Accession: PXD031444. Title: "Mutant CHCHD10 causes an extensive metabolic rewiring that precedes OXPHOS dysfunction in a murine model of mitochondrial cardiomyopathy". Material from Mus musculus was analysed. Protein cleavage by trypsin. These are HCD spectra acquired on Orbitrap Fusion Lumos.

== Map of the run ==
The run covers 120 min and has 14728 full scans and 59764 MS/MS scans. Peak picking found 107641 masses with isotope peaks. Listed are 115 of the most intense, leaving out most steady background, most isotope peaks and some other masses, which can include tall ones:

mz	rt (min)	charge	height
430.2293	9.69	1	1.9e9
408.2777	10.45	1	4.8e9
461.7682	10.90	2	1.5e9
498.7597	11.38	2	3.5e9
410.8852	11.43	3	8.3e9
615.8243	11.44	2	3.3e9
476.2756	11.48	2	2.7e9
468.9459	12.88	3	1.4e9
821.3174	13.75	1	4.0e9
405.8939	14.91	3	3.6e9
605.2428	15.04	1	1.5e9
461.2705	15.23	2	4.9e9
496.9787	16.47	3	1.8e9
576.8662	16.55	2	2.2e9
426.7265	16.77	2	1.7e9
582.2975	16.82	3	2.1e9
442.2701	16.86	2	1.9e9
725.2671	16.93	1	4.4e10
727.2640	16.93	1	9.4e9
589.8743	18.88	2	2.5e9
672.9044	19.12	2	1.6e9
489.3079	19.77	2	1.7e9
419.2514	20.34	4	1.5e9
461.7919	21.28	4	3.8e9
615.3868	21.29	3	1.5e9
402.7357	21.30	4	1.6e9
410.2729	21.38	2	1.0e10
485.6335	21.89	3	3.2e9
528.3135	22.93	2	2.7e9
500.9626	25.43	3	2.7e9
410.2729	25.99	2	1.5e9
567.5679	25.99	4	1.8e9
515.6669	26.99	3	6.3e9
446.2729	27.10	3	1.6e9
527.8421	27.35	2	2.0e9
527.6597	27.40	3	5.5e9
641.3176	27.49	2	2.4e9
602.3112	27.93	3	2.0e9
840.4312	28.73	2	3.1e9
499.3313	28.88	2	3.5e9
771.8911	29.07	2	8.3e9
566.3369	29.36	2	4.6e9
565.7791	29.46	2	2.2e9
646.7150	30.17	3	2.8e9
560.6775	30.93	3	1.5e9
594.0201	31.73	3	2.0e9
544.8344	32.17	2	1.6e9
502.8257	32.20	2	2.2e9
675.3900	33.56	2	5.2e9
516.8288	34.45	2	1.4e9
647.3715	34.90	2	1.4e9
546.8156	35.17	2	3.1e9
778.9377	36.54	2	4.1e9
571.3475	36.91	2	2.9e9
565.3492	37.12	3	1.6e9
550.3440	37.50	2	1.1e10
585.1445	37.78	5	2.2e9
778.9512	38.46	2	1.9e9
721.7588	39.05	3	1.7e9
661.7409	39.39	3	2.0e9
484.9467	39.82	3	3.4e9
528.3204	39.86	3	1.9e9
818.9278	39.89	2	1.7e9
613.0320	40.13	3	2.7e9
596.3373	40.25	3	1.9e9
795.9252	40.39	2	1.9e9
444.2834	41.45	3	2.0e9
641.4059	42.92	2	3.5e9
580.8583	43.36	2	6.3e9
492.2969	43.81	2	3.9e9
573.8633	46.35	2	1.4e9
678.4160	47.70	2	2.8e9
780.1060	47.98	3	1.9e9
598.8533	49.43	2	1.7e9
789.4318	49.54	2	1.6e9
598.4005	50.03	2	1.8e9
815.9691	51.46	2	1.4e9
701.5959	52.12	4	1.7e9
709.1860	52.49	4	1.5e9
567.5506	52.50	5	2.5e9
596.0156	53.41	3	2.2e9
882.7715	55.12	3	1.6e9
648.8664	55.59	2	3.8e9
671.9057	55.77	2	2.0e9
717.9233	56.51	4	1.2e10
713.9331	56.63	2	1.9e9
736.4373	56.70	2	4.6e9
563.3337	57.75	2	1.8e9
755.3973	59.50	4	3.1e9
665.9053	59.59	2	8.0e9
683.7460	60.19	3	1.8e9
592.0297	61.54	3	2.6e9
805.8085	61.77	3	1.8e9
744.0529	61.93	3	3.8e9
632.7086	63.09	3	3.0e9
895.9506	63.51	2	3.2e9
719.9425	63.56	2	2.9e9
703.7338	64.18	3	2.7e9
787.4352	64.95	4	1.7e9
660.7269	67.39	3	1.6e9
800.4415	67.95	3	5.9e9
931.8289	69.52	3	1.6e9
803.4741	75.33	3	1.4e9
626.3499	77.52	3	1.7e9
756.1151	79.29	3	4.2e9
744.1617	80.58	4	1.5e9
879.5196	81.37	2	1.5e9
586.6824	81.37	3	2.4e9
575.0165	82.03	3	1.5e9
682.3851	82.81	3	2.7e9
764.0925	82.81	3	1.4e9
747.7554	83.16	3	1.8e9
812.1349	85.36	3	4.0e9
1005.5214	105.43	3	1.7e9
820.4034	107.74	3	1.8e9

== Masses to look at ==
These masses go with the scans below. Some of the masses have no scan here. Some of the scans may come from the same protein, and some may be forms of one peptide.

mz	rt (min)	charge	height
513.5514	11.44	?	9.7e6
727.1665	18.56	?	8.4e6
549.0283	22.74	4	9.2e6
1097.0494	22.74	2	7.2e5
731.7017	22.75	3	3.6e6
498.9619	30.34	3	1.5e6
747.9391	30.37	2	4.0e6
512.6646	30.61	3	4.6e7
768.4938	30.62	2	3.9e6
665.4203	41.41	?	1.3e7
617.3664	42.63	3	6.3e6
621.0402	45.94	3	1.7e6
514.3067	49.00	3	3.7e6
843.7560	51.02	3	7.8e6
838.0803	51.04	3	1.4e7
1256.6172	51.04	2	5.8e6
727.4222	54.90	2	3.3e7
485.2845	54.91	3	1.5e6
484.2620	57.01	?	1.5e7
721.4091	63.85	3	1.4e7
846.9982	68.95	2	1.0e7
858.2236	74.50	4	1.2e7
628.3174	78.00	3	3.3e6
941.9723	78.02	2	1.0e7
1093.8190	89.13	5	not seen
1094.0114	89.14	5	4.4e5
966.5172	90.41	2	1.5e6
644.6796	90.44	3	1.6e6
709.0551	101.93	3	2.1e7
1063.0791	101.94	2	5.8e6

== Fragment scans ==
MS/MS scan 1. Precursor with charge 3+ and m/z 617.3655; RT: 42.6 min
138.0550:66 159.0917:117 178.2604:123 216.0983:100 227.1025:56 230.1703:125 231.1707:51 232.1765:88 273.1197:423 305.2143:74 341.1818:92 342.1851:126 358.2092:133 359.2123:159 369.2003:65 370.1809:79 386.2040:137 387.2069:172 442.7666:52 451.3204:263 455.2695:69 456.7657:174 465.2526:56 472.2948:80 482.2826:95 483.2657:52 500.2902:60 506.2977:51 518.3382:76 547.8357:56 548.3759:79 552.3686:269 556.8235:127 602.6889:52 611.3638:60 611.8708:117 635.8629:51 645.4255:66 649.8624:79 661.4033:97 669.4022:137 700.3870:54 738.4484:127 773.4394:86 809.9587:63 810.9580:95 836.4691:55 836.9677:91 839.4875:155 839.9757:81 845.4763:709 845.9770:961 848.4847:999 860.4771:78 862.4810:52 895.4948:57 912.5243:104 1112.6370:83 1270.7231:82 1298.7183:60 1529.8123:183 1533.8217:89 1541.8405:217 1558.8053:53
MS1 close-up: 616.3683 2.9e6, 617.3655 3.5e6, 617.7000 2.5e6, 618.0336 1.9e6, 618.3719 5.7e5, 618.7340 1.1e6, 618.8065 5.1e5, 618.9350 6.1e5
Proposed peptides:
#1 (+304.21)-GRPAPEVTWTK(+304.21)	99%
Source protein: Titin (Ttn, A2ASS6)
Identified fragments:
mz,ion
159.09,imm W
305.21,cleaved tag
451.32,y1
456.77,b6^2+
506.30,b7^2+
518.34,b2
552.37,y2
556.82,b8^2+
611.36,p-18^3+
649.86,b9^2+
669.40,b4-17
700.39,b10^2+
738.45,y3
839.49,y4
895.49,b6-17
912.52,b6
1112.64,b8
1270.72,a9
1298.72,b9

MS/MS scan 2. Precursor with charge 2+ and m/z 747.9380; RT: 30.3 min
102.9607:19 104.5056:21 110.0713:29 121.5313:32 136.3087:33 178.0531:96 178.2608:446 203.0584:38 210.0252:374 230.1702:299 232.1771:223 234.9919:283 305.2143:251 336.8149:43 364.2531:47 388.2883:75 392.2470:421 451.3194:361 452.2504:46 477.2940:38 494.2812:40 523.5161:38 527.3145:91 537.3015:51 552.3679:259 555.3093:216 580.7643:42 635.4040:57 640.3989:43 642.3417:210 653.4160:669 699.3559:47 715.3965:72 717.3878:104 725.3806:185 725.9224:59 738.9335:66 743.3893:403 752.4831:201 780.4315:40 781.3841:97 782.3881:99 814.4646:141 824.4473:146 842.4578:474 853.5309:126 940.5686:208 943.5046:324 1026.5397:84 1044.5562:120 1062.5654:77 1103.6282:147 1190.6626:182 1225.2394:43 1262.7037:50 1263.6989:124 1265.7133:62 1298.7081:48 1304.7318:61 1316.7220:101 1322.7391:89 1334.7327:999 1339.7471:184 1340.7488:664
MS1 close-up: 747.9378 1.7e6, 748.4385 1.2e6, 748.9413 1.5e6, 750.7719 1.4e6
Proposed peptides:
#1 (+304.21)-SYSTVTTK(+304.21)	99%
Source protein: Titin (Ttn, A2ASS6)
Identified fragments:
mz,ion
305.21,cleaved tag
364.25,a1
392.25,b1
451.32,y1
527.31,a2
537.30,b2-18
552.37,y2
555.31,b2
635.40,y3-18
642.34,b3
653.42,y3
715.40,a4
725.38,b4-18
738.93,p-18^2+
743.39,b4
752.48,y4
814.46,a5
824.45,b5-18
842.46,b5
853.53,y5
940.57,y6
943.50,b6
1026.54,b7-18
1044.56,b7
1103.63,y7

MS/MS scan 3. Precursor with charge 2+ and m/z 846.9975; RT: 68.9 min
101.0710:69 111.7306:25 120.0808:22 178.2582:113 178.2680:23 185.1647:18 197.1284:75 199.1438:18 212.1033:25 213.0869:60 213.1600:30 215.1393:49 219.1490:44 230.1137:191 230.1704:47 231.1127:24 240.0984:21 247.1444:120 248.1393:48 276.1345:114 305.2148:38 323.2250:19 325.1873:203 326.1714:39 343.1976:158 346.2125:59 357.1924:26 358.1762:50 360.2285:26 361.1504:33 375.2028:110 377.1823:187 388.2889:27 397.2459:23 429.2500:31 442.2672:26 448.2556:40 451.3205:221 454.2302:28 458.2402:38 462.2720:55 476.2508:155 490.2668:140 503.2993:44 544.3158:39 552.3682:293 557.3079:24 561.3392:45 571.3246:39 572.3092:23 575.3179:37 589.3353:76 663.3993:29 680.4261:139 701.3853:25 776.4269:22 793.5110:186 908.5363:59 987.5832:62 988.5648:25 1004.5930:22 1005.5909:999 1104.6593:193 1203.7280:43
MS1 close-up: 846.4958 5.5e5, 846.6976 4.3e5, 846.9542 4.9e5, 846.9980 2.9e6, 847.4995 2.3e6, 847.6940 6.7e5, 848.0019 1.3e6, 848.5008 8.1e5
Proposed peptides:
#1 ITQFVVPDLQTK(+304.21)	99%
Source protein: Titin (Ttn, A2ASS6)
Identified fragments:
mz,ion
101.07,imm Q
120.08,imm F
197.13,b2-18
199.14,internal VV
212.10,internal TQ-18
213.09,internal PD
215.14,b2
219.15,internal FV-28
230.11,internal TQ
247.14,internal FV
248.14,internal QF-28
276.13,internal QF
305.21,cleaved tag
325.19,b3-18
326.17,b3-17
343.20,b3
346.21,internal FVV
375.20,internal QFV
377.18,internal TQF
451.32,y1
454.23,internal PDLQ
462.27,a4
476.25,internal TQFV
490.27,b4
503.30,y6^2+
544.32,y7-17^2+
552.37,y2
561.34,a5
571.32,b5-18
572.31,b5-17
589.34,b5
663.40,y3-17
680.43,y3
793.51,y4
908.54,y5
987.58,y6-18
988.56,y6-17
1005.59,y6
1104.66,y7
1203.73,y8

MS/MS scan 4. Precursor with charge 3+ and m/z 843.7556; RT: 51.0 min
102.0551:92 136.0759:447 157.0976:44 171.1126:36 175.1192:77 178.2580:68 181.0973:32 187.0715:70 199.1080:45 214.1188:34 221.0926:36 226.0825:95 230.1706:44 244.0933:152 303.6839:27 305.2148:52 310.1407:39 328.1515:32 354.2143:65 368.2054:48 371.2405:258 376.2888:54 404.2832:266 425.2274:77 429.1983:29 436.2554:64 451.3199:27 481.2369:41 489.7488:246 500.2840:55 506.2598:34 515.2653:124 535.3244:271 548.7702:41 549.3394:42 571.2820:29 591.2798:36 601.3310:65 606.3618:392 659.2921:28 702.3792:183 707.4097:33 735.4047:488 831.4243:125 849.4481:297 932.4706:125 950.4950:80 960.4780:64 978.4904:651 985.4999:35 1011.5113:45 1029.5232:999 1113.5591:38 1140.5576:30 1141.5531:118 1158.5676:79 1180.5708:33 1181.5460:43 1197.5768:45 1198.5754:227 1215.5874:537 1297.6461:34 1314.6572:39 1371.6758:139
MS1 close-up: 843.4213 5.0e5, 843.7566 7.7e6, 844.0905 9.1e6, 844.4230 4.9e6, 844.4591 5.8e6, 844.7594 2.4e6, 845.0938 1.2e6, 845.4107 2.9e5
Proposed peptides:
#1 (+304.21)-VMAENEYGVGEP(+15.99)TETTEPVR picked at isotope +1	90%
Source protein: Titin (Ttn, A2ASS6)
Identified fragments:
mz,ion
102.06,imm E
136.08,imm Y
157.10,internal GV
175.12,y1
187.07,internal GE
214.12,internal GVG
221.09,internal YG
226.08,internal EN-18
244.09,internal EN
305.21,cleaved tag
310.14,internal TEP-18
328.15,internal TEP
354.21,y3-17
371.24,y3
376.29,a1
404.28,b1
429.20,internal TTEP
500.28,y4
535.32,b2
601.33,y5
606.36,b3
702.38,y6
707.41,a4
735.40,b4
831.42,y7
849.45,b5
932.47,y8
950.50,a6
960.48,b6-18
978.49,b6
1113.56,a7
1141.55,b7
1180.57,b8-18
1181.55,b8-17
1198.58,b8
1297.65,b9

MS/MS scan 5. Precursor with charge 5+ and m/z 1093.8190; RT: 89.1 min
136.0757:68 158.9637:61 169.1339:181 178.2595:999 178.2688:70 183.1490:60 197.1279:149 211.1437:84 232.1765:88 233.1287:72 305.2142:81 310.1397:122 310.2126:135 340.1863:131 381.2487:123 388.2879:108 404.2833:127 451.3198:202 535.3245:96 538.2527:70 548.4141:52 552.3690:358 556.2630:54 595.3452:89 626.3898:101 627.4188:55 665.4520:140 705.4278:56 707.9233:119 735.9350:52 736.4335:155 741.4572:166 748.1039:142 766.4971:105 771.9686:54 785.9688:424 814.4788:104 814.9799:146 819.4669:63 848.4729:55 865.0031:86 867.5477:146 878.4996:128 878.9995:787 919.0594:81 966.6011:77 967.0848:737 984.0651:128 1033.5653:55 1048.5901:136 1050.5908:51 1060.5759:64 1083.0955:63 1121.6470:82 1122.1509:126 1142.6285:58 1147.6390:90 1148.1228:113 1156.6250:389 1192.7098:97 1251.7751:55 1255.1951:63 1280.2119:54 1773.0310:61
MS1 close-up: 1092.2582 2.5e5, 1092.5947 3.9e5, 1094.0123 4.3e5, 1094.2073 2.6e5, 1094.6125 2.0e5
Proposed peptides:
#1 (+304.21)-VMAVNK(+304.21)YGVGEPLESEPVLAVDPYGPPDPPK(+304.21)NPEVTTITK(+304.21)	90%
Source protein: Titin (Ttn, A2ASS6)
Identified fragments:
mz,ion
136.08,imm Y
169.13,internal PV-28
183.15,internal PL-28
197.13,internal PV
211.14,internal PL
305.21,cleaved tag
310.14,internal PPD
310.21,internal PVL
340.19,internal EPL
381.25,internal PVLA
404.28,b1
451.32,y1
535.32,b2
552.37,y2
556.26,internal PLESE
595.35,internal PVLAVD
626.39,b6^2+
627.42,internal PPK(+304.21)
665.45,y3
705.43,b4
707.92,b7^2+
736.43,b8^2+
741.46,internal PPK(+304.21)N
748.10,y15^3+
766.50,y4
785.97,b9^2+
814.48,b10^2+
814.98,b10^2+ M+1
819.47,b5
867.55,y5
879.00,b11^2+
967.08,y12^2+
984.07,b13^2+
1048.59,b14^2+
1083.10,b15-18^2+
1121.65,y15^2+
1122.15,y15^2+ M+1
1148.12,b16-17^2+
1156.63,b16^2+
1192.71,y8
1251.78,b6
1280.21,y18^2+

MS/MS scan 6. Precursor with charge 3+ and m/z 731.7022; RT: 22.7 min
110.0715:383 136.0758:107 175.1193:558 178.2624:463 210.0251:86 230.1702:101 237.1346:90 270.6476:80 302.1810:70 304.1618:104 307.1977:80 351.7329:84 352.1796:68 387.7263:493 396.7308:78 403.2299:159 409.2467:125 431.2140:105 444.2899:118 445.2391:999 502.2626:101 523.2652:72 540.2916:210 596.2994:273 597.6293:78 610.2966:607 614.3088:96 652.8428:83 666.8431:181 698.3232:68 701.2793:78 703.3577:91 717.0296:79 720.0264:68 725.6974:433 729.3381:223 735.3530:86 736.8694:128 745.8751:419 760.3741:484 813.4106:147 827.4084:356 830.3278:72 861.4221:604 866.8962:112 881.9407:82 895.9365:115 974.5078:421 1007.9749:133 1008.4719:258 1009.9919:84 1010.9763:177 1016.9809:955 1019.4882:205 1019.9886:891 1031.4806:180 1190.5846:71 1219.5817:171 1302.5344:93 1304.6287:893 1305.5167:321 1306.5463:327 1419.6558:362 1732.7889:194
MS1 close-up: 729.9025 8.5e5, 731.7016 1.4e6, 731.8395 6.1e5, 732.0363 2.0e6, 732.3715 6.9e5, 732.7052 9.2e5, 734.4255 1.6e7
Proposed peptides:
#1 (+304.21)-RPTDDGGSEITGYHVER	99%
Source protein: Titin (Ttn, A2ASS6)
Identified fragments:
mz,ion
110.07,imm H
136.08,imm Y
175.12,y1
237.13,internal HV
270.65,y4^2+
304.16,y2
352.18,y5^2+
387.73,b4^2+
403.23,y3
431.21,y7^2+
445.24,b5^2+
502.26,b7^2+
523.27,y4-17
540.29,y4
610.30,b9^2+
666.84,b10^2+
703.36,y5
725.70,p-18^3+
736.87,b12-18^2+
745.88,b12^2+
760.37,y6
827.41,b13^2+
861.42,y7
866.90,y16^2+
895.94,b14^2+
974.51,y8
1009.99,b16^2+
1190.58,y10
1219.58,b9
1304.63,y12
1419.66,y13
1732.79,y16

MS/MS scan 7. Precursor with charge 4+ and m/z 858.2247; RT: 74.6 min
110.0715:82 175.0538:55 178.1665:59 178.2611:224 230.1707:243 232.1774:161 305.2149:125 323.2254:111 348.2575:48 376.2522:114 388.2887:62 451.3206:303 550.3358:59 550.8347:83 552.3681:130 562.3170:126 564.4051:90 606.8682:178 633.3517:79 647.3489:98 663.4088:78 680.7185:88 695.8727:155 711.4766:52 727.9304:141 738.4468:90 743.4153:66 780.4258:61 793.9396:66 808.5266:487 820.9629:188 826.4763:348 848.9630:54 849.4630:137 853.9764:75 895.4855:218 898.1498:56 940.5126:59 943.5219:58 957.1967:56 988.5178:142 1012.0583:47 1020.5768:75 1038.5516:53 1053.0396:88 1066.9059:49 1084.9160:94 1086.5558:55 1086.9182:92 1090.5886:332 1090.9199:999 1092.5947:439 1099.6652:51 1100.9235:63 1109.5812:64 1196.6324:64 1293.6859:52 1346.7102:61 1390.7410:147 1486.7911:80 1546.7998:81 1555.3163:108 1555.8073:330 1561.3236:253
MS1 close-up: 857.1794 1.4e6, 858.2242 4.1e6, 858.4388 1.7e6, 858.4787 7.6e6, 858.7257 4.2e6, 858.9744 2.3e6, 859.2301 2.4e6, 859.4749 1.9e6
Proposed peptides:
#1 (+304.21)-AGEAFK(+304.21)LEADVSGRPPPTMEWTK(+304.21)	99%
Source protein: Titin (Ttn, A2ASS6)
Identified fragments:
mz,ion
305.21,cleaved tag
348.26,a1
376.25,b1
451.32,y1
552.37,y2
562.32,b3
606.87,b6^2+
633.35,b4
647.35,y8^2+
663.41,b7^2+
680.72,b14^3+
695.87,y9^2+
727.93,b8^2+
738.45,y3
780.43,b5
820.96,b10^2+
895.49,y13^2+
898.15,b20^3+
988.52,y15^2+
1012.06,b14-17^2+
1020.58,b14^2+
1053.04,y16^2+
1109.58,y17^2+
1196.63,y7
1293.69,y8
1346.71,b20^2+
1390.74,y9

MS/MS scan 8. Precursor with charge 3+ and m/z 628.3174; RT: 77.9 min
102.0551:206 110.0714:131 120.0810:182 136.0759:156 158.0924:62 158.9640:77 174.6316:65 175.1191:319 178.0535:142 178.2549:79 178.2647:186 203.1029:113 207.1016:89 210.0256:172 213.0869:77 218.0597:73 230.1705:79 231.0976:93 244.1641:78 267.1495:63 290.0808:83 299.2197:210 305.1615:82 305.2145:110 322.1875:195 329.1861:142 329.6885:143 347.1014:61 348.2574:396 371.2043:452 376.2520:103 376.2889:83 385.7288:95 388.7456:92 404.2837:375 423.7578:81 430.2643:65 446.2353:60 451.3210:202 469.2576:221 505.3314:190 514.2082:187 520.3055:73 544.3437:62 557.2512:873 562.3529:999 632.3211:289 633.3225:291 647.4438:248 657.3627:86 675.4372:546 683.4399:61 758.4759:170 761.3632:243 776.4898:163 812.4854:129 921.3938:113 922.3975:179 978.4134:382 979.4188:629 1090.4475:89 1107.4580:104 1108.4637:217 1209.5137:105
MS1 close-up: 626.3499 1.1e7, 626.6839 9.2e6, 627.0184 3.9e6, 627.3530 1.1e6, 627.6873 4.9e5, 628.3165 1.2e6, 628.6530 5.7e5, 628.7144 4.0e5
Proposed peptides:
#1 (+304.21)-VTGLTEGC(+57.02)EYFFR	99%
Source protein: Titin (Ttn, A2ASS6)
Identified fragments:
mz,ion
102.06,imm E
120.08,imm F
136.08,imm Y
158.09,y1-17
175.12,y1
203.10,internal TE-28
213.09,internal TE-18
218.06,internal GC(+57.02)
231.10,internal TE
290.08,internal C(+57.02)E
305.16,y2-17
305.21,cleaved tag
322.19,y2
347.10,internal EGC(+57.02)
376.29,a1
404.28,b1
469.26,y3
505.33,b2
544.34,b3-18
562.35,b3
632.32,y4
647.44,a4
675.44,b4
758.48,b5-18
761.36,y5
776.49,b5
921.39,y6
978.41,y7
1107.46,y8

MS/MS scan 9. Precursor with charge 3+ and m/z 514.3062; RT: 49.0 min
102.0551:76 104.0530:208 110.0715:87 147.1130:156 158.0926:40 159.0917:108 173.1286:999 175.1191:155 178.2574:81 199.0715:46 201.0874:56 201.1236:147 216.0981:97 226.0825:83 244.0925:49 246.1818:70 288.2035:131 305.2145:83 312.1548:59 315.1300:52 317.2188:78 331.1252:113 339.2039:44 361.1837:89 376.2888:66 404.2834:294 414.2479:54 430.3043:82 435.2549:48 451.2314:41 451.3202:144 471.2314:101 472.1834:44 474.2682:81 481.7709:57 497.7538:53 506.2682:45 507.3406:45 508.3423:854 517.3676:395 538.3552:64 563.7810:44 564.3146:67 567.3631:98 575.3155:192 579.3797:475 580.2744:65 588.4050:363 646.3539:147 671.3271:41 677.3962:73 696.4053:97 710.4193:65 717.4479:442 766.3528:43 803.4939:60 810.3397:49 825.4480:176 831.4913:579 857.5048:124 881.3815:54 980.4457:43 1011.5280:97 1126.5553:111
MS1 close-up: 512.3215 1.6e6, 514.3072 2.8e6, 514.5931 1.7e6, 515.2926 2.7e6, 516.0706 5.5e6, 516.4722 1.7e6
Proposed peptides:
#1 (+304.21)-VIAENMAGK(+304.21)	99%
Source protein: Titin (Ttn, A2ASS6)
Identified fragments:
mz,ion
102.06,imm E
104.05,imm M
201.09,internal AE
216.10,internal EN-28
226.08,internal EN-18
244.09,internal EN
305.21,cleaved tag
315.13,internal AEN
376.29,a1
404.28,b1
451.32,y1
508.34,y2
517.37,b2
579.38,y3
588.41,b3
710.42,y4
717.45,b4
803.49,a5
831.49,b5

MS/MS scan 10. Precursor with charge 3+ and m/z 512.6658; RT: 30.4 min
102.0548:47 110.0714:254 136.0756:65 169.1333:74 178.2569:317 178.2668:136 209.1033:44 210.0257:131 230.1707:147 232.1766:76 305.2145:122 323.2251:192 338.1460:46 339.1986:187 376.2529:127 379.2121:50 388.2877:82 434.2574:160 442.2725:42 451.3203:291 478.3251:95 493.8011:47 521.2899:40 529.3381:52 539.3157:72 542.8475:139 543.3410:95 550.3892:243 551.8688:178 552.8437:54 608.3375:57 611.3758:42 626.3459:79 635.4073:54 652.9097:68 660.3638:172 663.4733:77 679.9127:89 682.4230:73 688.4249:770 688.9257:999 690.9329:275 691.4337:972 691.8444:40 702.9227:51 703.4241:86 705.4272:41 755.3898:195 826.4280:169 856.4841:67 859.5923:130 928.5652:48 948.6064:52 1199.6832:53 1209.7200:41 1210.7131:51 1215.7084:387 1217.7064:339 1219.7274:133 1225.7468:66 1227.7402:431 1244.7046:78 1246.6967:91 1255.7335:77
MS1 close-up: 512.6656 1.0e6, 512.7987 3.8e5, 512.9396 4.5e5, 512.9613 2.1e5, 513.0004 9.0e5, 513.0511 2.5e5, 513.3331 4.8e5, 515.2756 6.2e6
Proposed peptides:
#1 (+304.21)-ESRPVIVK(+304.21)	99%
Source protein: Titin (Ttn, A2ASS6)
Identified fragments:
mz,ion
102.05,imm E
305.21,cleaved tag
339.20,b3^2+
379.21,b4-17^2+
434.26,b1
451.32,y1
493.80,b6^2+
521.29,b2
543.34,b7^2+
550.39,y2
551.87,y7^2+
660.36,b3-17
663.47,y3
856.48,b5-17
859.59,y5

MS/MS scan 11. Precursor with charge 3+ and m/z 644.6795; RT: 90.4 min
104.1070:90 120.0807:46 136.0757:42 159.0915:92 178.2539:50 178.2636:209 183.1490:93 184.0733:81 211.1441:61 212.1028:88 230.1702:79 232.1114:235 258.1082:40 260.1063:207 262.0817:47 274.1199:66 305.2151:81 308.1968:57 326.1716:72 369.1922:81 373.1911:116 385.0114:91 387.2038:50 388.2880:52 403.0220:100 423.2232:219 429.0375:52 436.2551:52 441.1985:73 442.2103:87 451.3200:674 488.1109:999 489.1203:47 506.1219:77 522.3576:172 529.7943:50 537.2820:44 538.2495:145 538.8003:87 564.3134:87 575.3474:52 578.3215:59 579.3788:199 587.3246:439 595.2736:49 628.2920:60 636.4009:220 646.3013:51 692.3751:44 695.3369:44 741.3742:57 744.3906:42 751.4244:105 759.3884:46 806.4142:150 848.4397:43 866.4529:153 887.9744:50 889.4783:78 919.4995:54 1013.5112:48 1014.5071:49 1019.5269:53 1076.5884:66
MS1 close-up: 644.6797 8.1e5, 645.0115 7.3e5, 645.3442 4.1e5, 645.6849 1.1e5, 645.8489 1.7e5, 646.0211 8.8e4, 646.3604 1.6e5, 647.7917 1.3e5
Proposed peptides:
#1 C(+57.02)VLSWLPPLDDGGAK(+304.21)	99%
Source protein: Titin (Ttn, A2ASS6)
Identified fragments:
mz,ion
159.09,imm W
183.15,internal LP-28
211.14,internal LP
232.11,a2
260.11,b2
274.12,internal SW
305.22,cleaved tag
308.20,internal LPP
326.17,internal PLD
369.19,internal LSW-18
373.19,b3
387.20,internal LSW
423.22,internal PPLD
441.20,internal PLDD
442.21,b4-18
451.32,y1
522.36,y2
529.79,y8-18^2+
538.25,internal PPLDD
538.80,y8^2+
578.32,y9-18^2+
579.38,y3
587.32,y9^2+
595.27,internal PPLDDG
628.29,b5-18
636.40,y4
646.30,b5
741.37,b6-18
751.42,y5
759.39,b6
848.44,y6-18
866.45,y6
1076.59,y8

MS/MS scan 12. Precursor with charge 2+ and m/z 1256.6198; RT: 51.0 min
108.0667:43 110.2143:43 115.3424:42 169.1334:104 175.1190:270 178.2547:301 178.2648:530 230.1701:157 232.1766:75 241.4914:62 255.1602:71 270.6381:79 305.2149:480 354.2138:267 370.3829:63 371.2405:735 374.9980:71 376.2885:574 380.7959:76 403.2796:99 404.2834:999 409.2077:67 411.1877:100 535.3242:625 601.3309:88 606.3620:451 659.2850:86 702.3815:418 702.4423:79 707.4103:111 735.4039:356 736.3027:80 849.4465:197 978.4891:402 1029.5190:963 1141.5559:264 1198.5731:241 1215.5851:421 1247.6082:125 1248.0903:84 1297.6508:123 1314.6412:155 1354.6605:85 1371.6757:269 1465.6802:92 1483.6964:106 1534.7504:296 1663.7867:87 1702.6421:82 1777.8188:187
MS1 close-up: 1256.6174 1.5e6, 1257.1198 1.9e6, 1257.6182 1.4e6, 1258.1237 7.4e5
Proposed peptides:
#1 (+304.21)-VMAENEYGVGEPTETTEPVR	99%
Source protein: Titin (Ttn, A2ASS6)
Identified fragments:
mz,ion
175.12,y1
305.21,cleaved tag
354.21,y3-17
371.24,y3
376.29,a1
404.28,b1
535.32,b2
601.33,y5
606.36,b3
659.29,internal PTETTE
702.38,y6
707.41,a4
735.40,b4
849.45,b5
978.49,b6
1029.52,y9
1141.56,b7
1198.57,b8
1215.59,y11
1247.61,p-18^2+
1248.09,p-17^2+
1297.65,b9
1354.66,b10
1371.68,y13
1483.70,b11
1534.75,y14
1663.79,y15
1777.82,y16

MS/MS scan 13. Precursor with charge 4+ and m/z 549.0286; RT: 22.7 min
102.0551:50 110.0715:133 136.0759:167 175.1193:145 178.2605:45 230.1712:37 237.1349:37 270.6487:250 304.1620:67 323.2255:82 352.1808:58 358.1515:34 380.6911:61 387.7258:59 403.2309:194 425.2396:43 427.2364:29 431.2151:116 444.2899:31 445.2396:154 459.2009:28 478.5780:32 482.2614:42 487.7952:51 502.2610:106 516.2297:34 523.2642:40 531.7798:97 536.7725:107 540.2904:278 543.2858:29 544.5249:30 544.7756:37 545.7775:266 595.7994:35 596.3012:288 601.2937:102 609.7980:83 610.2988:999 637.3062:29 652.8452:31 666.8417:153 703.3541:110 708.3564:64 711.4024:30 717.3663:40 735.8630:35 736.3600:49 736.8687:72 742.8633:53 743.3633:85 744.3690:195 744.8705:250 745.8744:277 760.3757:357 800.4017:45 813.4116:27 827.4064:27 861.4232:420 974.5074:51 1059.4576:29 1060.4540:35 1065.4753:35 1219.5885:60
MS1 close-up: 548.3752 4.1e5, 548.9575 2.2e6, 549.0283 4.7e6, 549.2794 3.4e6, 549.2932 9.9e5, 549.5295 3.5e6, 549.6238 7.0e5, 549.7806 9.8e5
Same neutral mass as scan 6, in a different charge state and at about the same time. The peaks in common include that scan's y4, y4^2+, y5, y5^2+, y6, y7, y7^2+ and y8.
Proposed peptides:
#1 (+304.21)-RPTDDGGSEITGYHVER	99%
Source protein: Titin (Ttn, A2ASS6)
Identified fragments:
mz,ion
102.06,imm E
110.07,imm H
136.08,imm Y
175.12,y1
237.13,internal HV
270.65,y4^2+
304.16,y2
352.18,y5^2+
358.15,internal GYH
380.69,y6^2+
387.73,b4^2+
403.23,y3
431.22,y7^2+
445.24,b5^2+
459.20,internal TGYH
502.26,b7^2+
523.26,y4-17
536.77,b8-18^2+
540.29,y4
544.52,p-18^4+
544.78,p-17^4+
545.78,b8^2+
595.80,y10^2+
601.29,b9-18^2+
610.30,b9^2+
666.84,b10^2+
703.35,y5
708.36,b11-18^2+
717.37,b11^2+
736.87,b12-18^2+
745.87,b12^2+
760.38,y6
827.41,b13^2+
861.42,y7
974.51,y8
1219.59,b9

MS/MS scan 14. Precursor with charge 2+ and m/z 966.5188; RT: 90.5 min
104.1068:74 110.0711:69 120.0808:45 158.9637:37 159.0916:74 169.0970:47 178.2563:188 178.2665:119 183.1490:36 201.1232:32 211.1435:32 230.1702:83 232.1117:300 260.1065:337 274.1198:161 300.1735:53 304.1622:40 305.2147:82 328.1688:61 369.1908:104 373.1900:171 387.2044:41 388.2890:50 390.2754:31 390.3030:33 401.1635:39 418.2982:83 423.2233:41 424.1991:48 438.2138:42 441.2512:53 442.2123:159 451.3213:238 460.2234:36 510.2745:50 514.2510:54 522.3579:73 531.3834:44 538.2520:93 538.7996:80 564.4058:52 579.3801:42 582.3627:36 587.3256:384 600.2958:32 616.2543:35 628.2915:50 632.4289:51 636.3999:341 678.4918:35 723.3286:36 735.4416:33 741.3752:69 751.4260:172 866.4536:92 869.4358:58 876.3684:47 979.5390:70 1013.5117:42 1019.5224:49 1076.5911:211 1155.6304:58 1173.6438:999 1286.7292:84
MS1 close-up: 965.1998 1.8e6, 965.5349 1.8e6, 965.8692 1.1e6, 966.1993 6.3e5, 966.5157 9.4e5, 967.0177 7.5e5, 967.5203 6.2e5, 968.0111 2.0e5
Same neutral mass as scan 11, at another charge and at about the same time. Recurring here: scan 11's y2, y3, y4, y5, y6, y8, y8^2+ and y9^2+.
Proposed peptides:
#1 C(+57.02)VLSWLPPLDDGGAK(+304.21)	99%
Source protein: Titin (Ttn, A2ASS6)
Identified fragments:
mz,ion
159.09,imm W
183.15,internal LP-28
201.12,internal LS
211.14,internal LP
232.11,a2
260.11,b2
274.12,internal SW
300.17,internal WL
305.21,cleaved tag
369.19,internal LSW-18
373.19,b3
387.20,internal LSW
423.22,internal PPLD
442.21,b4-18
451.32,y1
460.22,b4
522.36,y2
538.25,internal PPLDD
538.80,y8^2+
579.38,y3
587.33,y9^2+
628.29,b5-18
636.40,y4
741.38,b6-18
751.43,y5
866.45,y6
979.54,y7
1076.59,y8
1155.63,y9-18
1173.64,y9
1286.73,y10

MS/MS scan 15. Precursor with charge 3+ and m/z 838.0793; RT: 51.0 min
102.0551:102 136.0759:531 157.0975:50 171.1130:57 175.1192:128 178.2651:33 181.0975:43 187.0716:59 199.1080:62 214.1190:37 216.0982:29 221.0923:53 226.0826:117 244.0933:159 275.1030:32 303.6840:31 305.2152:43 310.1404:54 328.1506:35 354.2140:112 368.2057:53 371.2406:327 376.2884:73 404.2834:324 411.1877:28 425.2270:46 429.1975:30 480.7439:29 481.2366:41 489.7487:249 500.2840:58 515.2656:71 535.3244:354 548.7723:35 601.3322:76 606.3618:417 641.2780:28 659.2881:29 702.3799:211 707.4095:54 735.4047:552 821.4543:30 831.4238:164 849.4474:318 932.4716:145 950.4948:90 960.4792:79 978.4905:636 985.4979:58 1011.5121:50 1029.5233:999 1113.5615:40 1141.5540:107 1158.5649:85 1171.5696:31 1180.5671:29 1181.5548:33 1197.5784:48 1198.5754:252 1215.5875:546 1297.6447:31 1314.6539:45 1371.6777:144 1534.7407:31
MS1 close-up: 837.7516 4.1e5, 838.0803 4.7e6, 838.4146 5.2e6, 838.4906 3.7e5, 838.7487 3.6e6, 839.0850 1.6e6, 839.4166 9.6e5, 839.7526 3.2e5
Same neutral mass as scan 12, in a different charge state and at about the same time. The peaks in common include that scan's y1, y3, y5, y6, y9, y11, y13 and y14.
Proposed peptides:
#1 (+304.21)-VMAENEYGVGEPTETTEPVR	99%
Source protein: Titin (Ttn, A2ASS6)
Identified fragments:
mz,ion
102.06,imm E
136.08,imm Y
157.10,internal GV
171.11,internal PT-28
175.12,y1
181.10,internal PT-18
187.07,internal GE
199.11,internal PT
214.12,internal GVG
216.10,internal EN-28
221.09,internal YG
226.08,internal EN-18
244.09,internal EN
305.22,cleaved tag
310.14,internal EPT-18
328.15,internal EPT
354.21,y3-17
371.24,y3
376.29,a1
404.28,b1
429.20,internal PTET
500.28,y4
515.27,y9^2+
535.32,b2
601.33,y5
606.36,b3
659.29,internal PTETTE
702.38,y6
707.41,a4
735.40,b4
821.45,a5
831.42,y7
849.45,b5
932.47,y8
950.49,a6
960.48,b6-18
978.49,b6
1011.51,y9-18
1029.52,y9
1113.56,a7
1141.55,b7
1158.56,y10
1180.57,b8-18
1181.55,b8-17
1197.58,y11-18
1198.58,b8
1215.59,y11
1297.64,b9
1314.65,y12
1371.68,y13
1534.74,y14

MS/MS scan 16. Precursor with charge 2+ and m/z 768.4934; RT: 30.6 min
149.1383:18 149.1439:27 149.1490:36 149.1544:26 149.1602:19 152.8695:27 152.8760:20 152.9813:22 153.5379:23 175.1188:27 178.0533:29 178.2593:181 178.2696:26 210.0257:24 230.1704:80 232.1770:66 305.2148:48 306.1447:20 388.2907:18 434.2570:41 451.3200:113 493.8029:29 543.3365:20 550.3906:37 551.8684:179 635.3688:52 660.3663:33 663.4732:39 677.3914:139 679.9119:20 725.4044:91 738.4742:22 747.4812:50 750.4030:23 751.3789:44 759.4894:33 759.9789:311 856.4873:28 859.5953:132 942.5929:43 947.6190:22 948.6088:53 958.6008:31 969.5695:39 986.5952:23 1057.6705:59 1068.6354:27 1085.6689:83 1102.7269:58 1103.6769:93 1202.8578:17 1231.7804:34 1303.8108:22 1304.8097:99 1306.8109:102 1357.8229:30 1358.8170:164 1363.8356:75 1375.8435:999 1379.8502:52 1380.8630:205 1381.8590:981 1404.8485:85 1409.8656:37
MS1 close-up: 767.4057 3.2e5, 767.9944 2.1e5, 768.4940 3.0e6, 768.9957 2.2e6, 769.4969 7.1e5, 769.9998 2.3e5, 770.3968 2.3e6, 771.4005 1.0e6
Same neutral mass as scan 10, at another charge and at about the same time. Recurring here: scan 10's b1, b6^2+, b7^2+, y1, y2, y3, y5 and y7^2+.
Proposed peptides:
#1 (+304.21)-ESRPVIVK(+304.21)	98%
Source protein: Titin (Ttn, A2ASS6)
Identified fragments:
mz,ion
305.21,cleaved tag
434.26,b1
451.32,y1
493.80,b6^2+
543.34,b7^2+
550.39,y2
551.87,y7^2+
660.37,b3-17
663.47,y3
677.39,b3
759.49,p-18^2+
759.98,p-17^2+
856.49,b5-17
859.60,y5
958.60,a6
969.57,b6-17
986.60,b6
1057.67,a7
1068.64,b7-17
1085.67,b7
1102.73,y7

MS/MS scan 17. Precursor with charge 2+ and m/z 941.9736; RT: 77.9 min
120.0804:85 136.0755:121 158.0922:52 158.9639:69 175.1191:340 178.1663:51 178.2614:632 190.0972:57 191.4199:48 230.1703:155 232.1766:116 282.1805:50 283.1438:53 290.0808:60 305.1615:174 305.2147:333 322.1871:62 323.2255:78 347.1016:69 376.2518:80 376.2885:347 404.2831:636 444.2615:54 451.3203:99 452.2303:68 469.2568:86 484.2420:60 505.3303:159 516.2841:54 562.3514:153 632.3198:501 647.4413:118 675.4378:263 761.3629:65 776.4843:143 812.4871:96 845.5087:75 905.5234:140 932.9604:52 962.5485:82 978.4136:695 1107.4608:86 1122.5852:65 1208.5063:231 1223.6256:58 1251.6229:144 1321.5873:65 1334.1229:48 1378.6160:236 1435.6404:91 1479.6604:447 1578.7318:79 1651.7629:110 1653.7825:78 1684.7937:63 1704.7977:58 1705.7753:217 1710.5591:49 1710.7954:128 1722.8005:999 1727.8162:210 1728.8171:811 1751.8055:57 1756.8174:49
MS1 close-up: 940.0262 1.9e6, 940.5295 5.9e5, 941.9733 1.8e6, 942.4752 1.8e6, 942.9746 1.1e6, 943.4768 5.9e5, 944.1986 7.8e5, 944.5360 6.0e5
The same neutral mass as scan 8, in a different charge state and at about the same time. The peaks in common include scan 8's b5, y1, y2, y3, y4, y5, y7 and y8.
Proposed peptides:
#1 (+304.21)-VTGLTEGC(+57.02)EYFFR	99%
Source protein: Titin (Ttn, A2ASS6)
Identified fragments:
mz,ion
120.08,imm F
136.08,imm Y
158.09,y1-17
175.12,y1
290.08,internal C(+57.02)E
305.16,y2-17
305.21,cleaved tag
322.19,y2
347.10,internal EGC(+57.02)
376.29,a1
404.28,b1
452.23,y3-17
469.26,y3
505.33,b2
562.35,b3
632.32,y4
647.44,a4
675.44,b4
761.36,y5
776.48,b5
905.52,b6
932.96,p-18^2+
962.55,b7
978.41,y7
1107.46,y8
1122.59,b8
1208.51,y9
1223.63,a9
1251.62,b9
1321.59,y10
1378.62,y11
1479.66,y12

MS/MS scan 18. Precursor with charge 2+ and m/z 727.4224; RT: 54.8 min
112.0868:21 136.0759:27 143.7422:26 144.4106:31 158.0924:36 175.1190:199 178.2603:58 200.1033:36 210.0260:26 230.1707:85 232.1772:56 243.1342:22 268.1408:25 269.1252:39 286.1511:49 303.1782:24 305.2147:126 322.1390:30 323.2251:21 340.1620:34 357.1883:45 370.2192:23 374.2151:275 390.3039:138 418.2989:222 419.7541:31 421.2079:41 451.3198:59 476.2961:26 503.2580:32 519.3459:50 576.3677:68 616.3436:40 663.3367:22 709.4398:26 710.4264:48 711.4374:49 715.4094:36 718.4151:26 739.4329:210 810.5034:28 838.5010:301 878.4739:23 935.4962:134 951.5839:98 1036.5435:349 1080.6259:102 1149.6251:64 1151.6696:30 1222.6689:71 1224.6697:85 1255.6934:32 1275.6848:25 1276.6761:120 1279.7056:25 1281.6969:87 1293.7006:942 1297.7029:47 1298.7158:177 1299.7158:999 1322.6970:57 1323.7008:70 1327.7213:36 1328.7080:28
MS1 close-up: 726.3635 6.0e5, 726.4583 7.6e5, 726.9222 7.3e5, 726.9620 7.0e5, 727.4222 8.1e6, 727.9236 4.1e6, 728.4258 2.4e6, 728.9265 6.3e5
Proposed peptides:
#1 (+304.21)-ITGYVIEAQR	99%
Source protein: Titin (Ttn, A2ASS6)
Identified fragments:
mz,ion
112.09,imm R-17
136.08,imm Y
158.09,y1-17
175.12,y1
286.15,y2-17
303.18,y2
305.21,cleaved tag
322.14,internal TGY
357.19,y3-17
374.22,y3
390.30,a1
418.30,b1
421.21,internal TGYV
503.26,y4
519.35,b2
576.37,b3
616.34,y5
711.44,a4
715.41,y6
718.42,p-18^2+
739.43,b4
810.50,a5
838.50,b5
878.47,y7
935.50,y8
951.58,b6
1036.54,y9
1080.63,b7
1151.67,b8

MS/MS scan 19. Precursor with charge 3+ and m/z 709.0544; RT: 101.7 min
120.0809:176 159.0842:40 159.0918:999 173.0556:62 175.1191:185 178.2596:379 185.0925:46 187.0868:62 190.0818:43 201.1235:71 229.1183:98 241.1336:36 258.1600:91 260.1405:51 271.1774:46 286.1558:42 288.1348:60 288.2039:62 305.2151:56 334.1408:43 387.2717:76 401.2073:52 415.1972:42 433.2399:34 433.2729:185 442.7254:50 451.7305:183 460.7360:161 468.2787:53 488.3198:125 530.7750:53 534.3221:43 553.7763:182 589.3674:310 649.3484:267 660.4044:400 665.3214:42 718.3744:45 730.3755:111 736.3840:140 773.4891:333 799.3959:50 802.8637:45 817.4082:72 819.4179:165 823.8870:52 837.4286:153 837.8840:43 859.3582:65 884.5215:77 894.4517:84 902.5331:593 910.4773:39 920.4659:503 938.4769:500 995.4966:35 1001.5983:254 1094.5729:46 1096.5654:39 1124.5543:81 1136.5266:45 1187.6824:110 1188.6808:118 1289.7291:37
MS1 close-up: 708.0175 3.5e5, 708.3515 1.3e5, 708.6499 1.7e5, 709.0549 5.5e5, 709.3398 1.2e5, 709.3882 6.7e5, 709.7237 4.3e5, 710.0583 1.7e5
Proposed peptides:
#1 (+304.21)-QTDSTTWVELATTVIR	99%
Source protein: Titin (Ttn, A2ASS6)
Identified fragments:
mz,ion
159.09,imm W
175.12,y1
201.12,internal TV
229.12,internal VE
258.16,internal WV-28
260.14,internal TW-28
271.18,y2-17
286.16,internal WV
288.13,internal TW
288.20,y2
305.22,cleaved tag
387.27,y3
415.20,internal WVE
433.27,b1
488.32,y4
534.32,b2
589.37,y5
649.35,b3
660.40,y6
718.37,b4-18
736.38,b4
773.49,y7
819.42,b5-18
837.43,b5
884.52,y8-18
902.53,y8
910.48,a6
920.47,b6-18
938.48,b6
1001.60,y9
1096.57,a7
1124.55,b7
1187.68,y10
1188.68,y10 M+1

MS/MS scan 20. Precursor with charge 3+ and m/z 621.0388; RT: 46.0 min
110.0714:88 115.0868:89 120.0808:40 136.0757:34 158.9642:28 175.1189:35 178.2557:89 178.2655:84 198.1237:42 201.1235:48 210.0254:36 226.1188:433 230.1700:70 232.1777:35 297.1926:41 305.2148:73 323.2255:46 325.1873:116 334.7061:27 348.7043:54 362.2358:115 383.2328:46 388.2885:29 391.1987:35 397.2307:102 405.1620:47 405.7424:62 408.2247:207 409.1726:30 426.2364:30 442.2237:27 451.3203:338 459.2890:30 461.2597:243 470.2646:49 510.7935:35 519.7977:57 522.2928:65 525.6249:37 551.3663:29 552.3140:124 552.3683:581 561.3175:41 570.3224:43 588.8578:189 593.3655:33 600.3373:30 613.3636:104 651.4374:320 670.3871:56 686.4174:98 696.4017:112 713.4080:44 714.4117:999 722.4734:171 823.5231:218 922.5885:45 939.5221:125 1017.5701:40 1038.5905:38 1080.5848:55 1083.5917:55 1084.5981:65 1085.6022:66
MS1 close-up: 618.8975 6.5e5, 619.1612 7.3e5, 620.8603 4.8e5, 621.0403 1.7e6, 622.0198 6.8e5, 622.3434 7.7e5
Proposed peptides:
#1 (+304.21)-GPPGTPQVTAVTK(+304.21)	99%
Source protein: Titin (Ttn, A2ASS6)
Identified fragments:
mz,ion
198.12,internal PQ-28
201.12,internal VT
226.12,internal PQ
305.21,cleaved tag
325.19,internal PQV
362.24,b1
426.24,internal TPQV
451.32,y1
459.29,b2
552.37,y2
613.36,b4
651.44,y3
686.42,a5
696.40,b5-18
714.41,b5
722.47,y4
823.52,y5
922.59,y6
939.52,b7
1038.59,b8

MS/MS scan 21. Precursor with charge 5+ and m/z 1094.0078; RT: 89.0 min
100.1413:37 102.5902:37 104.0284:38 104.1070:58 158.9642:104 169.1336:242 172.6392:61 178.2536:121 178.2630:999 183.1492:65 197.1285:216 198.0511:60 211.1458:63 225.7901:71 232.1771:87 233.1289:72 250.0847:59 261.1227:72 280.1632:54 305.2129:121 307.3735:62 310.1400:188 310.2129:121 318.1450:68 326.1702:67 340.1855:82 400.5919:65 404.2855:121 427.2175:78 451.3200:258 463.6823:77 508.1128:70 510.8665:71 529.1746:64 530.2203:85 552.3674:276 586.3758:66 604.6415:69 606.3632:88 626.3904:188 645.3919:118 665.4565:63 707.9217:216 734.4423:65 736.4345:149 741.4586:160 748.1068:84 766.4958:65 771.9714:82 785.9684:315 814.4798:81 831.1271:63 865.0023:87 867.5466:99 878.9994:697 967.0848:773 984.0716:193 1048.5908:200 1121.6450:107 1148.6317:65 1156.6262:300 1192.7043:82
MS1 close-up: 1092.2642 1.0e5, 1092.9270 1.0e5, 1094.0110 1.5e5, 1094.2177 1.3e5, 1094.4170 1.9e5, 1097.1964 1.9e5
Proposed peptides:
#1 (+304.21)-VMAVNK(+304.21)YGVGEPLESEPVLAVDPYGPPDPPK(+304.21)NPEVTTITK(+304.21) picked at isotope +1	90%
Source protein: Titin (Ttn, A2ASS6)
Identified fragments:
mz,ion
169.13,internal PV-28
183.15,internal PL-28
197.13,internal PV
211.15,internal PL
233.13,internal PY-28
261.12,internal PY
305.21,cleaved tag
310.14,internal PPD
310.21,internal PVL
318.15,internal PYG
326.17,internal EPV
340.19,internal EPL
404.29,b1
427.22,internal PLES
451.32,y1
552.37,y2
606.36,b3
626.39,b6^2+
665.46,y3
707.92,b7^2+
736.43,b8^2+
741.46,internal PPK(+304.21)N
748.11,y15^3+
766.50,y4
785.97,b9^2+
814.48,b10^2+
867.55,y5
879.00,b11^2+
967.08,y12^2+
984.07,b13^2+
1048.59,b14^2+
1121.65,y15^2+
1156.63,b16^2+
1192.70,y8

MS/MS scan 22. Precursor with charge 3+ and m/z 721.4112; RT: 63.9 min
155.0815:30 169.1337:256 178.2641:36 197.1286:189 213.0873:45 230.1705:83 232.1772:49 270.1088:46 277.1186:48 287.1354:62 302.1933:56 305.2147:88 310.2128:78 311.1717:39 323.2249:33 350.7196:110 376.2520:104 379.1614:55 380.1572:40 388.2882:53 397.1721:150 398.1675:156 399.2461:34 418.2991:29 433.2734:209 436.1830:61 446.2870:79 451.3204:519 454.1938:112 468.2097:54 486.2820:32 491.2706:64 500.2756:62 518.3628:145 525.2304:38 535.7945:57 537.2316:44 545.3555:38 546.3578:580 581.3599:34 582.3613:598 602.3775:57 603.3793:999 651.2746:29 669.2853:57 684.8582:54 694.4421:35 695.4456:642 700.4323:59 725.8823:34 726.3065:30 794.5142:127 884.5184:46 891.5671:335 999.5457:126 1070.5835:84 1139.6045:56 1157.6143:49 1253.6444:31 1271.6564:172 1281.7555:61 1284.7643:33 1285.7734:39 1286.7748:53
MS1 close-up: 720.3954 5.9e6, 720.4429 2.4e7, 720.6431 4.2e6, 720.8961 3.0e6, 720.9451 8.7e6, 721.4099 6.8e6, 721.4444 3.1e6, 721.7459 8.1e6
Proposed peptides:
#1 (+304.21)-AGIGPPSDASNPVLMK(+304.21)	99%
Source protein: Titin (Ttn, A2ASS6)
Identified fragments:
mz,ion
155.08,internal GP
169.13,internal PV-28
197.13,internal PV
305.21,cleaved tag
310.21,internal PVL
311.17,internal NPV
376.25,b1
397.17,internal PPSD
433.27,b2
446.29,y5^2+
451.32,y1
468.21,internal PPSDA
518.36,a3
546.36,b3
582.36,y2
603.38,b4
695.45,y3
700.43,b5
794.51,y4
884.52,b7
891.57,y5
999.55,b8
1070.58,b9
1139.60,b10-18
1157.61,b10
1253.64,b11-18
1271.66,b11

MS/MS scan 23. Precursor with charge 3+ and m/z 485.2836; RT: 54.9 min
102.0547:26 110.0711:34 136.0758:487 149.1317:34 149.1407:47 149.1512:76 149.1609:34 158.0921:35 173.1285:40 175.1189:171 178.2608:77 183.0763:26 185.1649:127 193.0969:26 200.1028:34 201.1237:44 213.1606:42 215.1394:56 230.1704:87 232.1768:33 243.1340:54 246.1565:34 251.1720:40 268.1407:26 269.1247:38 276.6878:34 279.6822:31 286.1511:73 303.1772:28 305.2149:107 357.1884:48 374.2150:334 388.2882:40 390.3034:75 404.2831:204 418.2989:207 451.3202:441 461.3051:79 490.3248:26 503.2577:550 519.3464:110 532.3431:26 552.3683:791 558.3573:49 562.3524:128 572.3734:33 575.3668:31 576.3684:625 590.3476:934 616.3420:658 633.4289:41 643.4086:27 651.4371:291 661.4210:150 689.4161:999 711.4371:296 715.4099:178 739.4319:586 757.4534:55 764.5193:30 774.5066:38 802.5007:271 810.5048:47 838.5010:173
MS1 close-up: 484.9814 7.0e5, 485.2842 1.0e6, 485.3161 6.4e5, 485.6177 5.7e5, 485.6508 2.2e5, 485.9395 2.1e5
Same neutral mass as scan 18, at another charge and at about the same time. Shared peaks include scan 18's b4, b5, y1, y2, y3, y4, y5 and y6.
Proposed peptides:
#1 (+304.21)-ITGYVIEAQR	99%
Source protein: Titin (Ttn, A2ASS6)
Identified fragments:
mz,ion
102.05,imm E
136.08,imm Y
158.09,y1-17
175.12,y1
185.16,internal VI-28
200.10,internal AQ
213.16,internal VI
215.14,internal IE-28
243.13,internal IE
286.15,y2-17
303.18,y2
305.21,cleaved tag
357.19,y3-17
374.22,y3
390.30,a1
418.30,b1
503.26,y4
519.35,b2
558.36,b3-18
576.37,b3
616.34,y5
711.44,a4
715.41,y6
739.43,b4
810.50,a5
838.50,b5

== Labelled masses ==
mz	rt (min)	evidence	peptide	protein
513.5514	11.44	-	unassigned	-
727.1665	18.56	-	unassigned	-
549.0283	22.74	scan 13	(+304.21)-RPTDDGGSEITGYHVER	Ttn
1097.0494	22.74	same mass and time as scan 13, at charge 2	(+304.21)-RPTDDGGSEITGYHVER	Ttn
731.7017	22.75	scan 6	(+304.21)-RPTDDGGSEITGYHVER	Ttn
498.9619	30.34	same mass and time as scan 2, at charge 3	(+304.21)-SYSTVTTK(+304.21)	Ttn
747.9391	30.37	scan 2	(+304.21)-SYSTVTTK(+304.21)	Ttn
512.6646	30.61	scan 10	(+304.21)-ESRPVIVK(+304.21)	Ttn
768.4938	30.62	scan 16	(+304.21)-ESRPVIVK(+304.21)	Ttn
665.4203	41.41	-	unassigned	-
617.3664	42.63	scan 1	(+304.21)-GRPAPEVTWTK(+304.21)	Ttn
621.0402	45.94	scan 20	(+304.21)-GPPGTPQVTAVTK(+304.21)	Ttn
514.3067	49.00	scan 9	(+304.21)-VIAENMAGK(+304.21)	Ttn
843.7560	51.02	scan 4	(+304.21)-VMAENEYGVGEP(+15.99)TETTEPVR picked at isotope +1	Ttn
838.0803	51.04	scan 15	(+304.21)-VMAENEYGVGEPTETTEPVR	Ttn
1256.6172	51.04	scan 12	(+304.21)-VMAENEYGVGEPTETTEPVR	Ttn
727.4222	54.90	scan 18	(+304.21)-ITGYVIEAQR	Ttn
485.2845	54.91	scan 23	(+304.21)-ITGYVIEAQR	Ttn
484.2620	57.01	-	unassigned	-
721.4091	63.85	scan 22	(+304.21)-AGIGPPSDASNPVLMK(+304.21)	Ttn
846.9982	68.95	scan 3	ITQFVVPDLQTK(+304.21)	Ttn
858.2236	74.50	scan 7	(+304.21)-AGEAFK(+304.21)LEADVSGRPPPTMEWTK(+304.21)	Ttn
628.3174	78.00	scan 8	(+304.21)-VTGLTEGC(+57.02)EYFFR	Ttn
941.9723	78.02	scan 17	(+304.21)-VTGLTEGC(+57.02)EYFFR	Ttn
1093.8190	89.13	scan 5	(+304.21)-VMAVNK(+304.21)YGVGEPLESEPVLAVDPYGPPDPPK(+304.21)NPEVTTITK(+304.21)	Ttn
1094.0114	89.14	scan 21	(+304.21)-VMAVNK(+304.21)YGVGEPLESEPVLAVDPYGPPDPPK(+304.21)NPEVTTITK(+304.21) picked at isotope +1	Ttn
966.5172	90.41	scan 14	C(+57.02)VLSWLPPLDDGGAK(+304.21)	Ttn
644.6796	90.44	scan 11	C(+57.02)VLSWLPPLDDGGAK(+304.21)	Ttn
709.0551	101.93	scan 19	(+304.21)-QTDSTTWVELATTVIR	Ttn
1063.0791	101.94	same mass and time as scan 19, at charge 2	(+304.21)-QTDSTTWVELATTVIR	Ttn

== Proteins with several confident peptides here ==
- Scans 1, 2, 3, 4, 5, 6, 7, 8, 9, 10, 11, 12, 13, 14, 15, 16, 17, 18, 19, 20, 21, 22 and 23: 15 peptides of Titin (Ttn, A2ASS6). These scans cover residues 22383-22399, 22441-22456, 22519-22530, 22591-22601, 22702-22709, 22717-22749, 22785-22794, 22839-22846, 22989-23004, 23049-23061, 23122-23130, 23264-23286, 23361-23375 and 23418-23457 of its 35213 residues.